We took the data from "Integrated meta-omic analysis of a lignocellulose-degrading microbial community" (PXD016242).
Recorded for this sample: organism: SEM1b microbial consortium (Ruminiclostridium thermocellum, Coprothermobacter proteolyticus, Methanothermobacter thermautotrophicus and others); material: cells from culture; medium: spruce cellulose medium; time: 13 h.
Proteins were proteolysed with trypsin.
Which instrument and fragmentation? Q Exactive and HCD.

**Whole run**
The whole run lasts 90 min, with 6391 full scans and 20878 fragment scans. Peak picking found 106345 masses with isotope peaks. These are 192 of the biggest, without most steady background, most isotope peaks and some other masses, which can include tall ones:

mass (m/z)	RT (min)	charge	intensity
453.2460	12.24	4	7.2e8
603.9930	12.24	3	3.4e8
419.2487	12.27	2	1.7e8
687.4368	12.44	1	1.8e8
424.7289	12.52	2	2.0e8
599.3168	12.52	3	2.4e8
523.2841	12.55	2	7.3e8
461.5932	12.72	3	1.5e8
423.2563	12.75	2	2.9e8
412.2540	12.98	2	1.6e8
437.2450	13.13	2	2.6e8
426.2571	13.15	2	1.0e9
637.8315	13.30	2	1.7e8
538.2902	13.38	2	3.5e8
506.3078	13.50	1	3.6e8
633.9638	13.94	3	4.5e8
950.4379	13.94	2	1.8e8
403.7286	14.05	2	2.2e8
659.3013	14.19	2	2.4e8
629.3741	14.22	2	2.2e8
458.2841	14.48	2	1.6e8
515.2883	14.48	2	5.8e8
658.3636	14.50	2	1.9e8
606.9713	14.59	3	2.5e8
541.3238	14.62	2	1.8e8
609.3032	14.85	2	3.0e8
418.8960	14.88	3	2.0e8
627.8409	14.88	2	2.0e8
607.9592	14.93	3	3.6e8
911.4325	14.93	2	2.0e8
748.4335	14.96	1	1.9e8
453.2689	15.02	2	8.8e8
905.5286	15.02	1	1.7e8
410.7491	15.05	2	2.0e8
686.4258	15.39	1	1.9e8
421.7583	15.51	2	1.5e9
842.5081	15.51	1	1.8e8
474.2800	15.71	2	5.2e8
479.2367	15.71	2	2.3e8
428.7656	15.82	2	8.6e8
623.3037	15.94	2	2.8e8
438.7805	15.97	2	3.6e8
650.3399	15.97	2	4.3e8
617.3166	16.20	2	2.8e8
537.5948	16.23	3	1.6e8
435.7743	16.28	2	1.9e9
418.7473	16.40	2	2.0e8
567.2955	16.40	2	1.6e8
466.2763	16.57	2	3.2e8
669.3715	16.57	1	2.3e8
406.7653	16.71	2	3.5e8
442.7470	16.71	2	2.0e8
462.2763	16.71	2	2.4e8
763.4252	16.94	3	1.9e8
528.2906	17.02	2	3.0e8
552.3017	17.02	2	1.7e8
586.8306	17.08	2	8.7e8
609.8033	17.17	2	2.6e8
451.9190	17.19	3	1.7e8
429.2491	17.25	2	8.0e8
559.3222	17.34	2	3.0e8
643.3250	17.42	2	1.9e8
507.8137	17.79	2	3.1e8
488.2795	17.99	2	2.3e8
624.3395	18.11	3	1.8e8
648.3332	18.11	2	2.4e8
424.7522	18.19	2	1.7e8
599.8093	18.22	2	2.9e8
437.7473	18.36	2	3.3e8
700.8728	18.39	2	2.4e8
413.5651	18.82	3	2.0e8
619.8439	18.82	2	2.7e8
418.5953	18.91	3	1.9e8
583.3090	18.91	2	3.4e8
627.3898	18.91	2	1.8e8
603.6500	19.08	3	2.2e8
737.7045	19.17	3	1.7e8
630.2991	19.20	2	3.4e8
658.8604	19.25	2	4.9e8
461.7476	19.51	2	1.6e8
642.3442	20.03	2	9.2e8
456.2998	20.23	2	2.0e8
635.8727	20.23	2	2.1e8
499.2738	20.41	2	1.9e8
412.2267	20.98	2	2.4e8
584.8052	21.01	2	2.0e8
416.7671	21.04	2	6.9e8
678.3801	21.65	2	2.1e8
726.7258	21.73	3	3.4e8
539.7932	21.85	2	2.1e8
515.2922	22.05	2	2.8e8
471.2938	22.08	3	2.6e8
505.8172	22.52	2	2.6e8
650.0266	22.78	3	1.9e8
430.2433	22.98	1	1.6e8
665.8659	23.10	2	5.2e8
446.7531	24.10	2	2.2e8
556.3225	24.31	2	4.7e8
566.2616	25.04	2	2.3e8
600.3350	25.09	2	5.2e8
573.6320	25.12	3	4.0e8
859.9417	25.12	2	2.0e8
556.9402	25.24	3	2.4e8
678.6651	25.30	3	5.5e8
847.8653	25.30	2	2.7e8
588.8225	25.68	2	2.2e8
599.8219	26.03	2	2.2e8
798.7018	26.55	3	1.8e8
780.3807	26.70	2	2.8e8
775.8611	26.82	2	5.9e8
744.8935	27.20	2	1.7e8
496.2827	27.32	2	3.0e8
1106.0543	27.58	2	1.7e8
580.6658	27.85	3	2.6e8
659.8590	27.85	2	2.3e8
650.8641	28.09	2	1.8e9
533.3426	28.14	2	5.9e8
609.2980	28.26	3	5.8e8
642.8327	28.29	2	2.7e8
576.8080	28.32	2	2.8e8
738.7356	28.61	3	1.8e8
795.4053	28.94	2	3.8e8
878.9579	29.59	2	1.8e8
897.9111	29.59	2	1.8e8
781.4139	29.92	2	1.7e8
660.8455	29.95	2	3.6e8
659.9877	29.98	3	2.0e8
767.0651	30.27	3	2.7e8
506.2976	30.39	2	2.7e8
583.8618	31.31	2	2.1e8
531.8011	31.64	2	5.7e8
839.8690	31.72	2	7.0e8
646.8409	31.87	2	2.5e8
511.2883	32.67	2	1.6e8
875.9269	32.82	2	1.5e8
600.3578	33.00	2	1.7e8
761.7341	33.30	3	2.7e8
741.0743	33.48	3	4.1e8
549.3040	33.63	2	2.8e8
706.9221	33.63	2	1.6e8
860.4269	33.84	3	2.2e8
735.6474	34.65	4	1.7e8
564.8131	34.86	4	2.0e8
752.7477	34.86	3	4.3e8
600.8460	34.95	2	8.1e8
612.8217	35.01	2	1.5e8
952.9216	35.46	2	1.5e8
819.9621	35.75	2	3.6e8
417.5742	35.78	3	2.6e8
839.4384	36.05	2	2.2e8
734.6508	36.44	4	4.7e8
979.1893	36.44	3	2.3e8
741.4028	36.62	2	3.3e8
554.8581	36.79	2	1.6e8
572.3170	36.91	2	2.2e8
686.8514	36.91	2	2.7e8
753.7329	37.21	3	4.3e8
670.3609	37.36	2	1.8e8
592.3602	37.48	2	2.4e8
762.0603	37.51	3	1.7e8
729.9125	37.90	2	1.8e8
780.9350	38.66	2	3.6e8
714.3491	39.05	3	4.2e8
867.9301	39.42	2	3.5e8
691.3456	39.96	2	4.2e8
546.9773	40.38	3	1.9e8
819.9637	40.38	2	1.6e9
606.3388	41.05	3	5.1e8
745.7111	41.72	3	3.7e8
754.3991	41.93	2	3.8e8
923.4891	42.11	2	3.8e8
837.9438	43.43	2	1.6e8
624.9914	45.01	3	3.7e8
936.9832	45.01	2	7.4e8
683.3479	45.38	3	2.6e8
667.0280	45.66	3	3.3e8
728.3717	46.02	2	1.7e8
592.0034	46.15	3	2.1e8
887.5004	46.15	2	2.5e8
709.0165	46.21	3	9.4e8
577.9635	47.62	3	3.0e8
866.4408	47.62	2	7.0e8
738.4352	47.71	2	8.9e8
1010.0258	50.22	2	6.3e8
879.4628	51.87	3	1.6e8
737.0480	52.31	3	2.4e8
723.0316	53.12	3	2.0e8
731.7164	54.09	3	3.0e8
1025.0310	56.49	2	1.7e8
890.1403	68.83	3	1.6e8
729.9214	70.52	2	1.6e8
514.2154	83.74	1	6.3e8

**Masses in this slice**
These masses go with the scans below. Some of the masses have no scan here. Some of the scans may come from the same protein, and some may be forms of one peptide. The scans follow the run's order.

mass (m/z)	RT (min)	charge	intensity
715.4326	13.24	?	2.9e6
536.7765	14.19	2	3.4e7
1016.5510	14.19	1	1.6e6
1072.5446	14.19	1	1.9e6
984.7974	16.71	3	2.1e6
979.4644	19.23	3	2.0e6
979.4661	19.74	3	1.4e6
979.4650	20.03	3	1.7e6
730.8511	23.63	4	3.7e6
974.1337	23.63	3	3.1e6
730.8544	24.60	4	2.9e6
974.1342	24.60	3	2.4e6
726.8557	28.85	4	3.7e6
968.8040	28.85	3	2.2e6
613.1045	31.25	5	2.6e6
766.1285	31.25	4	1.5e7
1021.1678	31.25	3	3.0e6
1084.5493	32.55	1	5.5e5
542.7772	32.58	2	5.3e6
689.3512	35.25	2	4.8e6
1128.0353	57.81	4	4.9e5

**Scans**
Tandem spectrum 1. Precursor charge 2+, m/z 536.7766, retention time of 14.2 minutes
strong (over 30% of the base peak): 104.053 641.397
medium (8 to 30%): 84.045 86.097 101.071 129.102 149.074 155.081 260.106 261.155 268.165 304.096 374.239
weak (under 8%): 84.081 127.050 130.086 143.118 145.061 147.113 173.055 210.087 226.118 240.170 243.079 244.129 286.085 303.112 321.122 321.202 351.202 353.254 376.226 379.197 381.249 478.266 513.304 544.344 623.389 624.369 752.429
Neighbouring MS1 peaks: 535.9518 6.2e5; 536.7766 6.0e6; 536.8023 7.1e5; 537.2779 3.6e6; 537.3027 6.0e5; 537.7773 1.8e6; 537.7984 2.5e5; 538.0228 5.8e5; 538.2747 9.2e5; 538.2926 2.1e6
Fragment assignments: 104.053 immonium M, 641.397 y6, 261.155 y2, 268.165 int PGI, 101.071 immonium Q, 260.106 int MQ, 86.097 immonium L/I, 129.102 y1-H2O, 374.239 y3, 155.081 int PG, 304.096 b3, 84.045 immonium Q-NH3, 147.113 y1, 752.429 y7-NH3, 286.085 b3-H2O, 173.055 b2, 381.249 int PGII, 84.081 immonium K-NH3, 544.344 y5, 244.129 y2-NH3, 226.118 int QP, 321.202 y6(2+), 145.061 a2, 624.369 y6-NH3, 130.086 y1-NH3
Possible sequences: {"GDMQPGIINK": "99%"}

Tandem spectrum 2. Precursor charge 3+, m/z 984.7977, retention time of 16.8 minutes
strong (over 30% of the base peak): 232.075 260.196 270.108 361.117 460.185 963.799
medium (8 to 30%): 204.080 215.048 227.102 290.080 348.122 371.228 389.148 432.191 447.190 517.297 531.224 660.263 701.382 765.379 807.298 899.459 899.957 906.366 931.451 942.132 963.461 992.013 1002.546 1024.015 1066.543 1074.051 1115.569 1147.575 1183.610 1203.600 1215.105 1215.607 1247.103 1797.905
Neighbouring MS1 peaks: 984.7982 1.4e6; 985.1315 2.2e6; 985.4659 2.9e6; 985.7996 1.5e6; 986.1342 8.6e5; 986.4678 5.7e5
Fragment assignments: 361.117 b3, 232.075 b2, 963.799 prec-CH4SO(3+) M+1, 460.185 b4, 260.196 y2, 1215.607 y23-CH4SO(2+) M+1, 931.451 y17(2+), 963.461 prec-CH4SO(3+), 389.148 int C[Carbamidomethyl]EV, 348.122 int AEM[Oxidation], 1024.015 y19(2+), 290.080 int C[Carbamidomethyl]E, 660.263 b6, 432.191 a4, 204.080 a2, 807.298 b7, 517.297 y5, 531.224 b5, 906.366 b8, 447.190 int VAEM[Oxidation], 1247.103 y23(2+), 1215.105 y23-CH4SO(2+), 227.102 int PE, 371.228 y3-H2O
Possible sequences: {"AC[Carbamidomethyl]EVAEM[Oxidation]VGKPEIAM[Dioxidation]THSTITMGAELK": "20%", "AC[Carbamidomethyl]EVAEM[Oxidation]VGKPEIAMTHSTITM[Dioxidation]GAELK": "15%", "none of these": "65%"}
Localization is not certain.

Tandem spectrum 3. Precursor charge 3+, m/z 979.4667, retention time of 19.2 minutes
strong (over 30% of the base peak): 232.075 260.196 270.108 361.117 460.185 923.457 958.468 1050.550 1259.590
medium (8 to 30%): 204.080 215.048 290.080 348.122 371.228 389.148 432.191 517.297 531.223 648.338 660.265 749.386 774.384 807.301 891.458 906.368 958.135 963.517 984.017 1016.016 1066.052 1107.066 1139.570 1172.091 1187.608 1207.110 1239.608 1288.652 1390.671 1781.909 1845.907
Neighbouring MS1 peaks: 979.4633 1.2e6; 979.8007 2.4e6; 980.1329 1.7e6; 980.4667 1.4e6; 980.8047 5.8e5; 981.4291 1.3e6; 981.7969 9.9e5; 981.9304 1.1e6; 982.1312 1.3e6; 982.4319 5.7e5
Fragment assignments: 361.117 b3, 232.075 b2, 958.468 prec-CH4SO(3+) M+1, 260.196 y2, 460.185 b4, 1050.550 y10, 923.457 y17(2+), 749.386 y7, 1016.016 y19(2+), 389.148 int C[Carbamidomethyl]EV, 517.297 y5, 891.458 y17-CH4SO(2+), 348.122 int AEM[Oxidation], 963.517 y9, 1187.608 y11, 290.080 int C[Carbamidomethyl]E, 1845.907 y17, 660.265 b6, 1288.652 y12, 531.223 b5, 958.135 prec-CH4SO(3+), 204.080 a2, 432.191 a4, 1781.909 y17-CH4SO, 371.228 y3-H2O, 807.301 b7, 984.017 y19-CH4SO(2+), 648.338 y6, 906.368 b8
Possible sequences: {"AC[Carbamidomethyl]EVAEM[Oxidation]VGKPEIAM[Oxidation]THSTITMGAELK": "99%"}

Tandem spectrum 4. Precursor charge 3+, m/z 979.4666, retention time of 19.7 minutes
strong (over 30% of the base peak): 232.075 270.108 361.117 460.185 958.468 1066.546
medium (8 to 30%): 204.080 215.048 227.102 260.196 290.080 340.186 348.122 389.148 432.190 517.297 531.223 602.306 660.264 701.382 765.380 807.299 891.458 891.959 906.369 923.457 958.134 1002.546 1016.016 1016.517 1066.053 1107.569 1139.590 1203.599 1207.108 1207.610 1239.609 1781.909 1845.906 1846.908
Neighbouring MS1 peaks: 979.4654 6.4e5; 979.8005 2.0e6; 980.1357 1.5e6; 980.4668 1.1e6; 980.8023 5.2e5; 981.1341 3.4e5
Same precursor as scan 3 and at about the same time. A modification may sit on another residue here, which would move the fragments between the two sites. The peaks in common include that scan's b6, b7, b8, y2, y5, y17, y17(2+) and y19(2+).
Fragment assignments: 361.117 b3, 232.075 b2, 1066.546 y10, 460.185 b4, 958.468 prec-CH4SO(3+) M+1, 260.196 y2, 1203.599 y11, 1016.517 y19(2+) M+1, 1002.546 y10-CH4SO, 348.122 int AEM[Oxidation], 923.457 y17(2+), 1846.908 y17 M+1, 765.380 y7, 1016.016 y19(2+), 290.080 int C[Carbamidomethyl]E, 958.134 prec-CH4SO(3+), 1781.909 y17-CH4SO, 1845.906 y17, 807.299 b7, 389.148 int C[Carbamidomethyl]EV, 517.297 y5, 891.959 y17-CH4SO(2+) M+1, 227.102 int PE, 531.223 b5, 701.382 y7-CH4SO, 602.306 y11(2+), 660.264 b6, 204.080 a2, 432.190 a4, 891.458 y17-CH4SO(2+), 340.186 int PEI, 906.369 b8
Possible sequences: {"AC[Carbamidomethyl]EVAEM[Oxidation]VGKPEIAMTHSTITM[Oxidation]GAELK": "99%"}

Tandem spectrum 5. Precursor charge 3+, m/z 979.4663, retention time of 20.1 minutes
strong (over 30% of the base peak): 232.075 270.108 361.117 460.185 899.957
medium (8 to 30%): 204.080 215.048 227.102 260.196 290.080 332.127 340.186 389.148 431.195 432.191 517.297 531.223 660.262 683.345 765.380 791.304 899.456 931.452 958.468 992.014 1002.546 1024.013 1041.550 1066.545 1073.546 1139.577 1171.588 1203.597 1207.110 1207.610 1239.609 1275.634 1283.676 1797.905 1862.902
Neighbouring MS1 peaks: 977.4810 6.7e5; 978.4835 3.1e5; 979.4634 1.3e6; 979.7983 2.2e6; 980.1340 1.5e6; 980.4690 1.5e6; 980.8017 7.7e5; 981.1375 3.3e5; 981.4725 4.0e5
Same precursor as scan 4 and at about the same time. A modification may sit on another residue here, which would move the fragments between the two sites. The peaks in common include that scan's b4, b5, b6, y2, y5, y7, y10 and y11.
Fragment assignments: 361.117 b3, 232.075 b2, 460.185 b4, 899.957 y17-CH4SO(2+) M+1, 660.262 b6, 260.196 y2, 899.456 y17-CH4SO(2+), 992.014 y19-CH4SO(2+), 1024.013 y19(2+), 931.452 y17(2+), 1066.545 y10, 389.148 int C[Carbamidomethyl]EV, 791.304 b7, 1797.905 y17-CH4SO, 290.080 int C[Carbamidomethyl]E, 531.223 b5, 332.127 int AEM, 432.191 a4, 1203.597 y11, 431.195 int VAEM, 765.380 y7, 517.297 y5, 204.080 a2, 1041.550 y20-CH4SO(2+), 1073.546 y20(2+), 1002.546 y10-CH4SO, 340.186 int PEI, 227.102 int PE
Possible sequences: {"AC[Carbamidomethyl]EVAEMVGKPEIAM[Oxidation]THSTITM[Oxidation]GAELK": "99%"}

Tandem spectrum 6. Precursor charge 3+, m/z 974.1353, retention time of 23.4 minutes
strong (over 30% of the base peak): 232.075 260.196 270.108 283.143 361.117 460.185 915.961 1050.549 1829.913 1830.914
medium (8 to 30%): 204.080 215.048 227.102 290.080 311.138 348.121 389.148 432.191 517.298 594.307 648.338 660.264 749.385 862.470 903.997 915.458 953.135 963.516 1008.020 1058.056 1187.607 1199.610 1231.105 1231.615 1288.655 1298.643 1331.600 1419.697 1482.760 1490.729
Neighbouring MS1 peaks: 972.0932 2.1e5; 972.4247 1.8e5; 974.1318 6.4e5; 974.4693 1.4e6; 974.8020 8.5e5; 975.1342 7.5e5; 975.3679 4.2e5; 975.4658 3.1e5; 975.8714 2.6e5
Relative to scan 5, this peptide measures about 15.99 Da lighter. Shared peaks include that scan's b2, b3, b4, b6, y2 and y5. Shifted by that mass: that scan's y7 to 749.385, y10 to 1050.549, y11 to 1187.607.
Fragment assignments: 361.117 b3, 232.075 b2, 1050.549 y10, 1830.914 y17 M+1, 260.196 y2, 915.961 y17(2+) M+1, 460.185 b4, 1829.913 y17, 915.458 y17(2+), 1231.615 y23(2+) M+1, 749.385 y7, 1187.607 y11, 963.516 y9, 1008.020 y19(2+), 517.298 y5, 348.121 int AEM[Oxidation], 389.148 int C[Carbamidomethyl]EV, 1288.655 y12, 594.307 y11(2+), 648.338 y6, 227.102 int PE, 660.264 b6, 1490.729 y14, 290.080 int C[Carbamidomethyl]E, 1231.105 y23(2+), 432.191 a4, 862.470 y8, 204.080 a2, 1419.697 y13
Possible sequences: {"AC[Carbamidomethyl]EVAEM[Oxidation]VGKPEIAMTHSTITMGAELK": "99%"}

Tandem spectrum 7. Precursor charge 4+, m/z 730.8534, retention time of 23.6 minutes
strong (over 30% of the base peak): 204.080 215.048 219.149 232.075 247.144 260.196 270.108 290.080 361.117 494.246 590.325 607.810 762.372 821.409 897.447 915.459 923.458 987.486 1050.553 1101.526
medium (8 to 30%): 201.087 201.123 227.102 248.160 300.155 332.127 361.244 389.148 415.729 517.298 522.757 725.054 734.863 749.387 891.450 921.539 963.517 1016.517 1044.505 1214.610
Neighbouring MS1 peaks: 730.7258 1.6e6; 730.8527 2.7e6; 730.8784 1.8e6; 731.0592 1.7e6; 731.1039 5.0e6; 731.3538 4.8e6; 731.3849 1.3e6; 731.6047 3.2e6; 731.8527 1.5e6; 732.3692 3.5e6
Same neutral mass as scan 6, in a different charge state and at about the same time. A modification may sit on another residue here, which would move the fragments between the two sites. The peaks in common include scan 6's b2, b3, y2, y5, y7, y9 and y10.
Fragment assignments: 232.075 b2, 361.117 b3, 1050.553 y10, 260.196 y2, 204.080 a2, 923.458 y17(2+), 749.387 y7, 963.517 y9, 300.155 int EVA, 389.148 int C[Carbamidomethyl]EV, 332.127 int AEM, 517.298 y5
Possible sequences: {"AC[Carbamidomethyl]EVAEMVGKPEIAM[Oxidation]THSTITMGAELK": "50%", "AC[Carbamidomethyl]EVAEM[Oxidation]VGKPEIAMTHSTITMGAELK": "40%"}
Localization is not certain.

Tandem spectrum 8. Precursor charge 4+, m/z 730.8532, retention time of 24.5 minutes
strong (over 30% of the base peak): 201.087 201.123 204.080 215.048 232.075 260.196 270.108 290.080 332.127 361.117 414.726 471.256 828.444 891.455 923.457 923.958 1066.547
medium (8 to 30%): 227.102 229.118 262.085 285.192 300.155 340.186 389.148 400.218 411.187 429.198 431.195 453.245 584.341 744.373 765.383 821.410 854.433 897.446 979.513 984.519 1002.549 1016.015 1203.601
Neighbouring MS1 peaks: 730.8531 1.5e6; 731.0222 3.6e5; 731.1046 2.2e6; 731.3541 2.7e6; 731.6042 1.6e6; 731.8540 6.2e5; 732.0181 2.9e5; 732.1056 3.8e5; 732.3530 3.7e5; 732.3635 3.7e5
Same neutral mass as scan 6, in a different charge state. A modification may sit on another residue here, which would move the fragments between the two sites. The peaks in common include that scan's b2, b3 and y2.
Fragment assignments: 232.075 b2, 361.117 b3, 923.958 y17(2+) M+1, 1066.547 y10, 923.457 y17(2+), 260.196 y2, 204.080 a2, 332.127 int AEM, 891.455 y17-CH4SO(2+), 300.155 int EVA, 389.148 int C[Carbamidomethyl]EV, 1016.015 y19(2+), 431.195 int VAEM, 1002.549 y10-CH4SO, 979.513 y9, 765.383 y7, 429.198 int EVAE, 340.186 int PEI, 1203.601 y11, 285.192 int VGK
Possible sequences: {"AC[Carbamidomethyl]EVAEMVGKPEIAMTHSTITM[Oxidation]GAELK": "90%"}

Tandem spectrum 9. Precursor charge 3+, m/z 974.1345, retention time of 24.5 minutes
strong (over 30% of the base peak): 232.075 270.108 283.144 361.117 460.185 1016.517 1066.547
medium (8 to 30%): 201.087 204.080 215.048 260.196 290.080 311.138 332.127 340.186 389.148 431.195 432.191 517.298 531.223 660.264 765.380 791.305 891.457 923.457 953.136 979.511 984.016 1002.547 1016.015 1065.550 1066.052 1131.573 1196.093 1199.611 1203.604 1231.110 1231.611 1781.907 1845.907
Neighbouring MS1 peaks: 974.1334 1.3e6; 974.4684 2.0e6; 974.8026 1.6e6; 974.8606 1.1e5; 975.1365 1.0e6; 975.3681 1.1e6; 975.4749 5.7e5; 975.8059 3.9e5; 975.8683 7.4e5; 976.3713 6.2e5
The same neutral mass as scan 8, at another charge and at about the same time. Shared peaks include scan 8's b3, y2, y7, y9, y10, y11, y17(2+) and y19(2+).
Fragment assignments: 361.117 b3, 232.075 b2, 460.185 b4, 1066.547 y10, 1016.517 y19(2+) M+1, 923.457 y17(2+), 1231.611 y23(2+) M+1, 260.196 y2, 1066.052 y20(2+) M+1, 1845.907 y17, 389.148 int C[Carbamidomethyl]EV, 1016.015 y19(2+), 660.264 b6, 1781.907 y17-CH4SO, 791.305 b7, 1002.547 y10-CH4SO, 332.127 int AEM, 290.080 int C[Carbamidomethyl]E, 891.457 y17-CH4SO(2+), 531.223 b5, 1203.604 y11, 201.087 int AE, 432.191 a4, 984.016 y19-CH4SO(2+), 765.380 y7, 517.298 y5, 431.195 int VAEM, 1231.110 y23(2+), 979.511 y9, 340.186 int PEI, 1065.550 y20(2+), 204.080 a2
Possible sequences: {"AC[Carbamidomethyl]EVAEMVGKPEIAMTHSTITM[Oxidation]GAELK": "99%"}

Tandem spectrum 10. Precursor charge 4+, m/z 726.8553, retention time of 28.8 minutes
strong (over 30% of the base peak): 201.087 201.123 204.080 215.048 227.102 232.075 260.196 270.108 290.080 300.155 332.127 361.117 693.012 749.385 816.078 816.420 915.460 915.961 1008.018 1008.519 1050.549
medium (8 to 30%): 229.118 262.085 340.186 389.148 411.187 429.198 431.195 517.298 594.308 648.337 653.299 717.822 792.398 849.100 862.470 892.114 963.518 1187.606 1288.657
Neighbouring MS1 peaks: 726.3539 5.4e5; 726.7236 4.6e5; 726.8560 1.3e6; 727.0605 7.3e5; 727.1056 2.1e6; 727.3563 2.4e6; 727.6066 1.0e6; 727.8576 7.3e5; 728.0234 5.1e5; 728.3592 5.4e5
Against scan 9, this peptide measures about 15.99 Da lighter. Recurring here: that scan's b2, b3, y2 and y5. Shifted by that mass, divided by the ion's charge: that scan's y7 to 749.385, y9 to 963.518, y10 to 1050.549, y11 to 1187.606, y17(2+) to 915.460.
Fragment assignments: 232.075 b2, 915.961 y17(2+) M+1, 361.117 b3, 915.460 y17(2+), 1050.549 y10, 749.385 y7, 201.087 int AE, 204.080 a2, 260.196 y2, 1008.519 y19(2+) M+1, 201.123 int EV-CO, 332.127 int AEM, 290.080 int C[Carbamidomethyl]E, 300.155 int EVA, 1008.018 y19(2+), 227.102 int PE, 963.518 y9, 389.148 int C[Carbamidomethyl]EV, 1187.606 y11, 517.298 y5, 431.195 int VAEM, 229.118 int EV, 429.198 int EVAE, 340.186 int PEI, 648.337 y6, 1288.657 y12, 594.308 y11(2+), 862.470 y8, 262.085 int C[Carbamidomethyl]E-CO
Possible sequences: {"AC[Carbamidomethyl]EVAEMVGKPEIAMTHSTITMGAELK": "99%"}

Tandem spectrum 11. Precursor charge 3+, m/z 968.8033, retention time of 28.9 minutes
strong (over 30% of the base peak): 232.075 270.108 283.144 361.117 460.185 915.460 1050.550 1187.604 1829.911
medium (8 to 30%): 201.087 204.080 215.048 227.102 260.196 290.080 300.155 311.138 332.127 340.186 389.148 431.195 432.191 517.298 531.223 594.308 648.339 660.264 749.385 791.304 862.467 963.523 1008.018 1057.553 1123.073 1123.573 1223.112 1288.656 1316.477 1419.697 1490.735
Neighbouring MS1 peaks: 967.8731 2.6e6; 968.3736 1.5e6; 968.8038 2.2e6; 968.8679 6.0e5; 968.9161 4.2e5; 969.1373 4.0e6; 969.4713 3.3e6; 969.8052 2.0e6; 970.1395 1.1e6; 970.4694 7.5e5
The same neutral mass as scan 10, at another charge and at about the same time. Shared peaks include that scan's y8, y9, y10, y11, y11(2+), y12, y17(2+) and y19(2+).
Fragment assignments: 361.117 b3, 232.075 b2, 1050.550 y10, 915.460 y17(2+), 1829.911 y17, 460.185 b4, 1187.604 y11, 749.385 y7, 1008.018 y19(2+), 260.196 y2, 389.148 int C[Carbamidomethyl]EV, 1223.112 y23(2+), 1123.573 y21(2+) M+1, 660.264 b6, 332.127 int AEM, 517.298 y5, 963.523 y9, 1288.656 y12, 290.080 int C[Carbamidomethyl]E, 1057.553 y20(2+), 791.304 b7, 1490.735 y14, 227.102 int PE, 432.191 a4, 201.087 int AE, 431.195 int VAEM, 531.223 b5, 594.308 y11(2+), 1123.073 y21(2+), 648.339 y6, 340.186 int PEI, 204.080 a2, 300.155 int EVA, 1419.697 y13, 862.467 y8
Possible sequences: {"AC[Carbamidomethyl]EVAEMVGKPEIAMTHSTITMGAELK": "99%"}

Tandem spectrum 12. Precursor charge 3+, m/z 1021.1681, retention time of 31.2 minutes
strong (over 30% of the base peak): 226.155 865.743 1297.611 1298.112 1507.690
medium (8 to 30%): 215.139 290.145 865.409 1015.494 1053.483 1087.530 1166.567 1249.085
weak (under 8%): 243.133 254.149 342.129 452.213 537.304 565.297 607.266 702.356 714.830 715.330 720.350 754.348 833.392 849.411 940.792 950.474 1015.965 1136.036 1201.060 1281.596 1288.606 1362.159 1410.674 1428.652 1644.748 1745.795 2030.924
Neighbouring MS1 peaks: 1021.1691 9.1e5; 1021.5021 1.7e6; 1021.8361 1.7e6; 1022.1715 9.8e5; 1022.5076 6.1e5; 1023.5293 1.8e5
Fragment assignments: 1298.112 y23(2+) M+1, 1297.611 y23(2+), 1507.690 y13, 290.145 y2, 1166.567 y10, 215.139 a2, 1015.494 prec-NH3(3+), 1249.085 y22(2+), 1053.483 y9, 720.350 y6, 1288.606 y23-H2O(2+), 1644.748 y14, 565.297 int PPEGAI, 754.348 y13(2+), 1745.795 y15, 243.133 b2, 452.213 int PPEGA, 1281.596 y11, 342.129 int PED, 607.266 y5, 1136.036 y20(2+)
Possible sequences: {"ELPKPPEGAIHFTHPEDLGFEITTDDR": "99%"}

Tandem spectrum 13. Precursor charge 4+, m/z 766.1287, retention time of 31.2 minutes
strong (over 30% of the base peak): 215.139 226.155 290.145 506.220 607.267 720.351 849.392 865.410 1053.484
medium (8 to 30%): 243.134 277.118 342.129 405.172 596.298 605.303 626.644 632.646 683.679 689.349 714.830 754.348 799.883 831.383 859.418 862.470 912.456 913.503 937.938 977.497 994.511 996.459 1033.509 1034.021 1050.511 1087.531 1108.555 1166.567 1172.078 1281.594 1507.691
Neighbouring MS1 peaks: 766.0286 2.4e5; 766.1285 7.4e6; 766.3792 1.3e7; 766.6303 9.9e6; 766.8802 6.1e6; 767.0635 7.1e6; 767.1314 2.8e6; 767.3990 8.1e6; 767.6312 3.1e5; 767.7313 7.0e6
The same neutral mass as scan 12, in a different charge state and at about the same time. Shared peaks include that scan's y2, y5, y6, y9, y10, y11, y13 and y13(2+).
Fragment assignments: 607.267 y5, 226.155 int PK, 720.351 y6, 215.139 a2, 290.145 y2, 849.392 y7, 865.410 y23(3+), 1053.484 y9, 506.220 y4, 342.129 int PED, 996.459 y8, 632.646 b17(3+), 689.349 b19(3+), 937.938 y16-H2O(2+), 1507.691 y13, 405.172 y3, 1281.594 y11, 243.134 b2, 1166.567 y10, 277.118 int FE, 605.303 int PEGAIH, 831.383 y7-H2O, 754.348 y13(2+)
Possible sequences: {"ELPKPPEGAIHFTHPEDLGFEITTDDR": "99%"}
Likely co-fragmented peptide: IITHPNFNGNTLDNDIM[Oxidation]LIK, 3+, precursor 767.06. Ions: 862.470 y7, 977.497 y8, 994.511 b9, 1108.555 b10

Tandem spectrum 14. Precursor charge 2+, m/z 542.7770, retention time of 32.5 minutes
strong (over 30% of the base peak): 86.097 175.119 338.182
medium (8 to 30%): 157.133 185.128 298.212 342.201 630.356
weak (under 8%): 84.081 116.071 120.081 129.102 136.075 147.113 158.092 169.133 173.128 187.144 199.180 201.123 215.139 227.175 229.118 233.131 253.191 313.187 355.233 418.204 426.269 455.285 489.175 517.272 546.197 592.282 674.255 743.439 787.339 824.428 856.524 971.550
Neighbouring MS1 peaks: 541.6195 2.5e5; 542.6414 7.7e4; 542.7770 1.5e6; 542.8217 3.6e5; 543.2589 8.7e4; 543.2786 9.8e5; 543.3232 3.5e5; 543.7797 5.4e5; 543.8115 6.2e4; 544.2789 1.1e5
Fragment assignments: 86.097 immonium L/I, 175.119 y1, 338.182 y2, 185.128 b2, 298.212 b3, 157.133 a2, 199.180 int IL-CO, 227.175 int IL, 674.255 y6, 136.075 immonium Y, 489.175 y3, 787.339 y7, 158.092 y1-NH3, 546.197 y4, 355.233 int AILG
Possible sequences: {"LAILGAGC[Trioxidation]YR": "90%"}

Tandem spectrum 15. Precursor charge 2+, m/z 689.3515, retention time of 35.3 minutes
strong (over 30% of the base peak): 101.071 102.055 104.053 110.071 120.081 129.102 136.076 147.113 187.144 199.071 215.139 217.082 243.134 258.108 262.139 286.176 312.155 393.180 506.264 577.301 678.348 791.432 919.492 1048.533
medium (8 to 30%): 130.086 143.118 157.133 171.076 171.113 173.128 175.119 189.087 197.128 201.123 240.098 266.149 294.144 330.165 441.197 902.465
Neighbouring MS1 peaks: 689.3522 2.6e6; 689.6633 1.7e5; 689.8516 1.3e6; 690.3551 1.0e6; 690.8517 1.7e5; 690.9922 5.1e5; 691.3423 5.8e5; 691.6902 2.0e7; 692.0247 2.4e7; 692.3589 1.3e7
Fragment assignments: 678.348 y6, 262.139 y2, 199.071 b2-H2O, 393.180 y3, 791.432 y7, 243.134 int LE, 129.102 y1-H2O, 102.055 a1, 312.155 b3-H2O, 506.264 y4, 147.113 y1, 217.082 b2, 1048.533 y9, 919.492 y8, 215.139 int LT, 187.144 int LT-CO, 577.301 y5, 101.071 immonium Q, 104.053 immonium M, 286.176 int LTA, 258.108 int EQ, 201.123 int SL, 240.098 int EQ-H2O, 902.465 y8-NH3, 173.128 int SL-CO, 189.087 a2, 130.086 y1-NH3, 441.197 b4-H2O, 330.165 b3, 197.128 int LT-H2O
Possible sequences: {"ESLEQLTALMDK": "99%"}

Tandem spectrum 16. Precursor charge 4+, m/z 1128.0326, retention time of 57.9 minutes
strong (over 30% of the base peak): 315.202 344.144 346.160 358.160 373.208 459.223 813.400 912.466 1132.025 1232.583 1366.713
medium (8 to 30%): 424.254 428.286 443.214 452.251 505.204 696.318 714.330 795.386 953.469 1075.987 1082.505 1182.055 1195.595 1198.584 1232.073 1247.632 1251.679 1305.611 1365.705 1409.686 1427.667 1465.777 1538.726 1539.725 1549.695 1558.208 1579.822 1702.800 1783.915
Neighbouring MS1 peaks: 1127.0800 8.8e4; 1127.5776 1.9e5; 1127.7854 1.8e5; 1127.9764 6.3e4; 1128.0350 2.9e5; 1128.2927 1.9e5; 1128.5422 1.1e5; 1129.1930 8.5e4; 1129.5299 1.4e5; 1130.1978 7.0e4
Fragment assignments: 373.208 y3, 1232.583 y32(3+), 1132.025 y19(2+), 912.466 b9, 813.400 b8, 459.223 int DPVF, 344.144 int VDE, 1305.611 y22(2+), 1232.073 y21(2+), 452.251 b5-H2O, 795.386 b8-H2O, 1409.686 y12, 696.318 b7-H2O, 953.469 y8, 443.214 int VDEV, 714.330 b7, 1539.725 y13 M+1, 1538.726 y13, 1549.695 y26-NH3(2+), 1195.595 y10, 1082.505 y9, 1558.208 y26(2+)
Possible sequences: {"ELAGVDEVVVADPVFDN[Deamidated]QFTVIDDFAYEDVIEAHKEDPEK selected as M+1": "70%", "ELAGVDEVVVADPVFDNQ[Deamidated]FTVIDDFAYEDVIEAHKEDPEK selected as M+1": "15%", "ELAGVDEVVVADPVFDNQFTVIDDFAYEDVIEAHKEDPEK selected as M+2": "5%"}
The 1 Da shift has two readings: isotope or deamidation.

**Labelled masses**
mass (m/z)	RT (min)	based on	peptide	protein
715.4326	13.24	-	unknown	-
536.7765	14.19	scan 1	GDMQPGIINK	a variant or close relative of hmd
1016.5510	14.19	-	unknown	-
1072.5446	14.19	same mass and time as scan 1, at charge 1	GDMQPGIINK	a variant or close relative of hmd
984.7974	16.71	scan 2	AC[Carbamidomethyl]EVAEM[Oxidation]VGKPEIAM[Dioxidation]THSTITMGAELK (only a guess)	hmd, if the peptide is right
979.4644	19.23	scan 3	AC[Carbamidomethyl]EVAEM[Oxidation]VGKPEIAM[Oxidation]THSTITMGAELK	hmd
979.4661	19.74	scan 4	AC[Carbamidomethyl]EVAEM[Oxidation]VGKPEIAMTHSTITM[Oxidation]GAELK	hmd
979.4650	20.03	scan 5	AC[Carbamidomethyl]EVAEMVGKPEIAM[Oxidation]THSTITM[Oxidation]GAELK	hmd
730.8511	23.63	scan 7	AC[Carbamidomethyl]EVAEMVGKPEIAM[Oxidation]THSTITMGAELK (site uncertain)	hmd
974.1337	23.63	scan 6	AC[Carbamidomethyl]EVAEM[Oxidation]VGKPEIAMTHSTITMGAELK	hmd
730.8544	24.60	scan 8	AC[Carbamidomethyl]EVAEMVGKPEIAMTHSTITM[Oxidation]GAELK	hmd
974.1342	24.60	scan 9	AC[Carbamidomethyl]EVAEMVGKPEIAMTHSTITM[Oxidation]GAELK	hmd
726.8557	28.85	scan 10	AC[Carbamidomethyl]EVAEMVGKPEIAMTHSTITMGAELK	hmd
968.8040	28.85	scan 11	AC[Carbamidomethyl]EVAEMVGKPEIAMTHSTITMGAELK	hmd
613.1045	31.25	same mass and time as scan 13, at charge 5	ELPKPPEGAIHFTHPEDLGFEITTDDR	hmd
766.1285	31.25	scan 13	ELPKPPEGAIHFTHPEDLGFEITTDDR	hmd
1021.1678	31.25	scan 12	ELPKPPEGAIHFTHPEDLGFEITTDDR	hmd
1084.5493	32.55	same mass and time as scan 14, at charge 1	LAILGAGC[Trioxidation]YR	hmd
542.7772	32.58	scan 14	LAILGAGC[Trioxidation]YR	hmd
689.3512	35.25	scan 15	ESLEQLTALMDK	a variant or close relative of hmd
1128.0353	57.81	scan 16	ELAGVDEVVVADPVFDN[Deamidated]QFTVIDDFAYEDVIEAHKEDPEK selected as M+1 (uncertain)	hmd

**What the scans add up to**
- Scans 1, 3, 4, 5, 6, 7, 8, 9, 10, 11, 12, 13, 14, 15 and 16: 6 peptides of 5,10-methenyltetrahydromethanopterin hydrogenase (hmd, O27211, Methanothermobacter thermautotrophicus) or of its close relatives. Scan 2 may belong here too.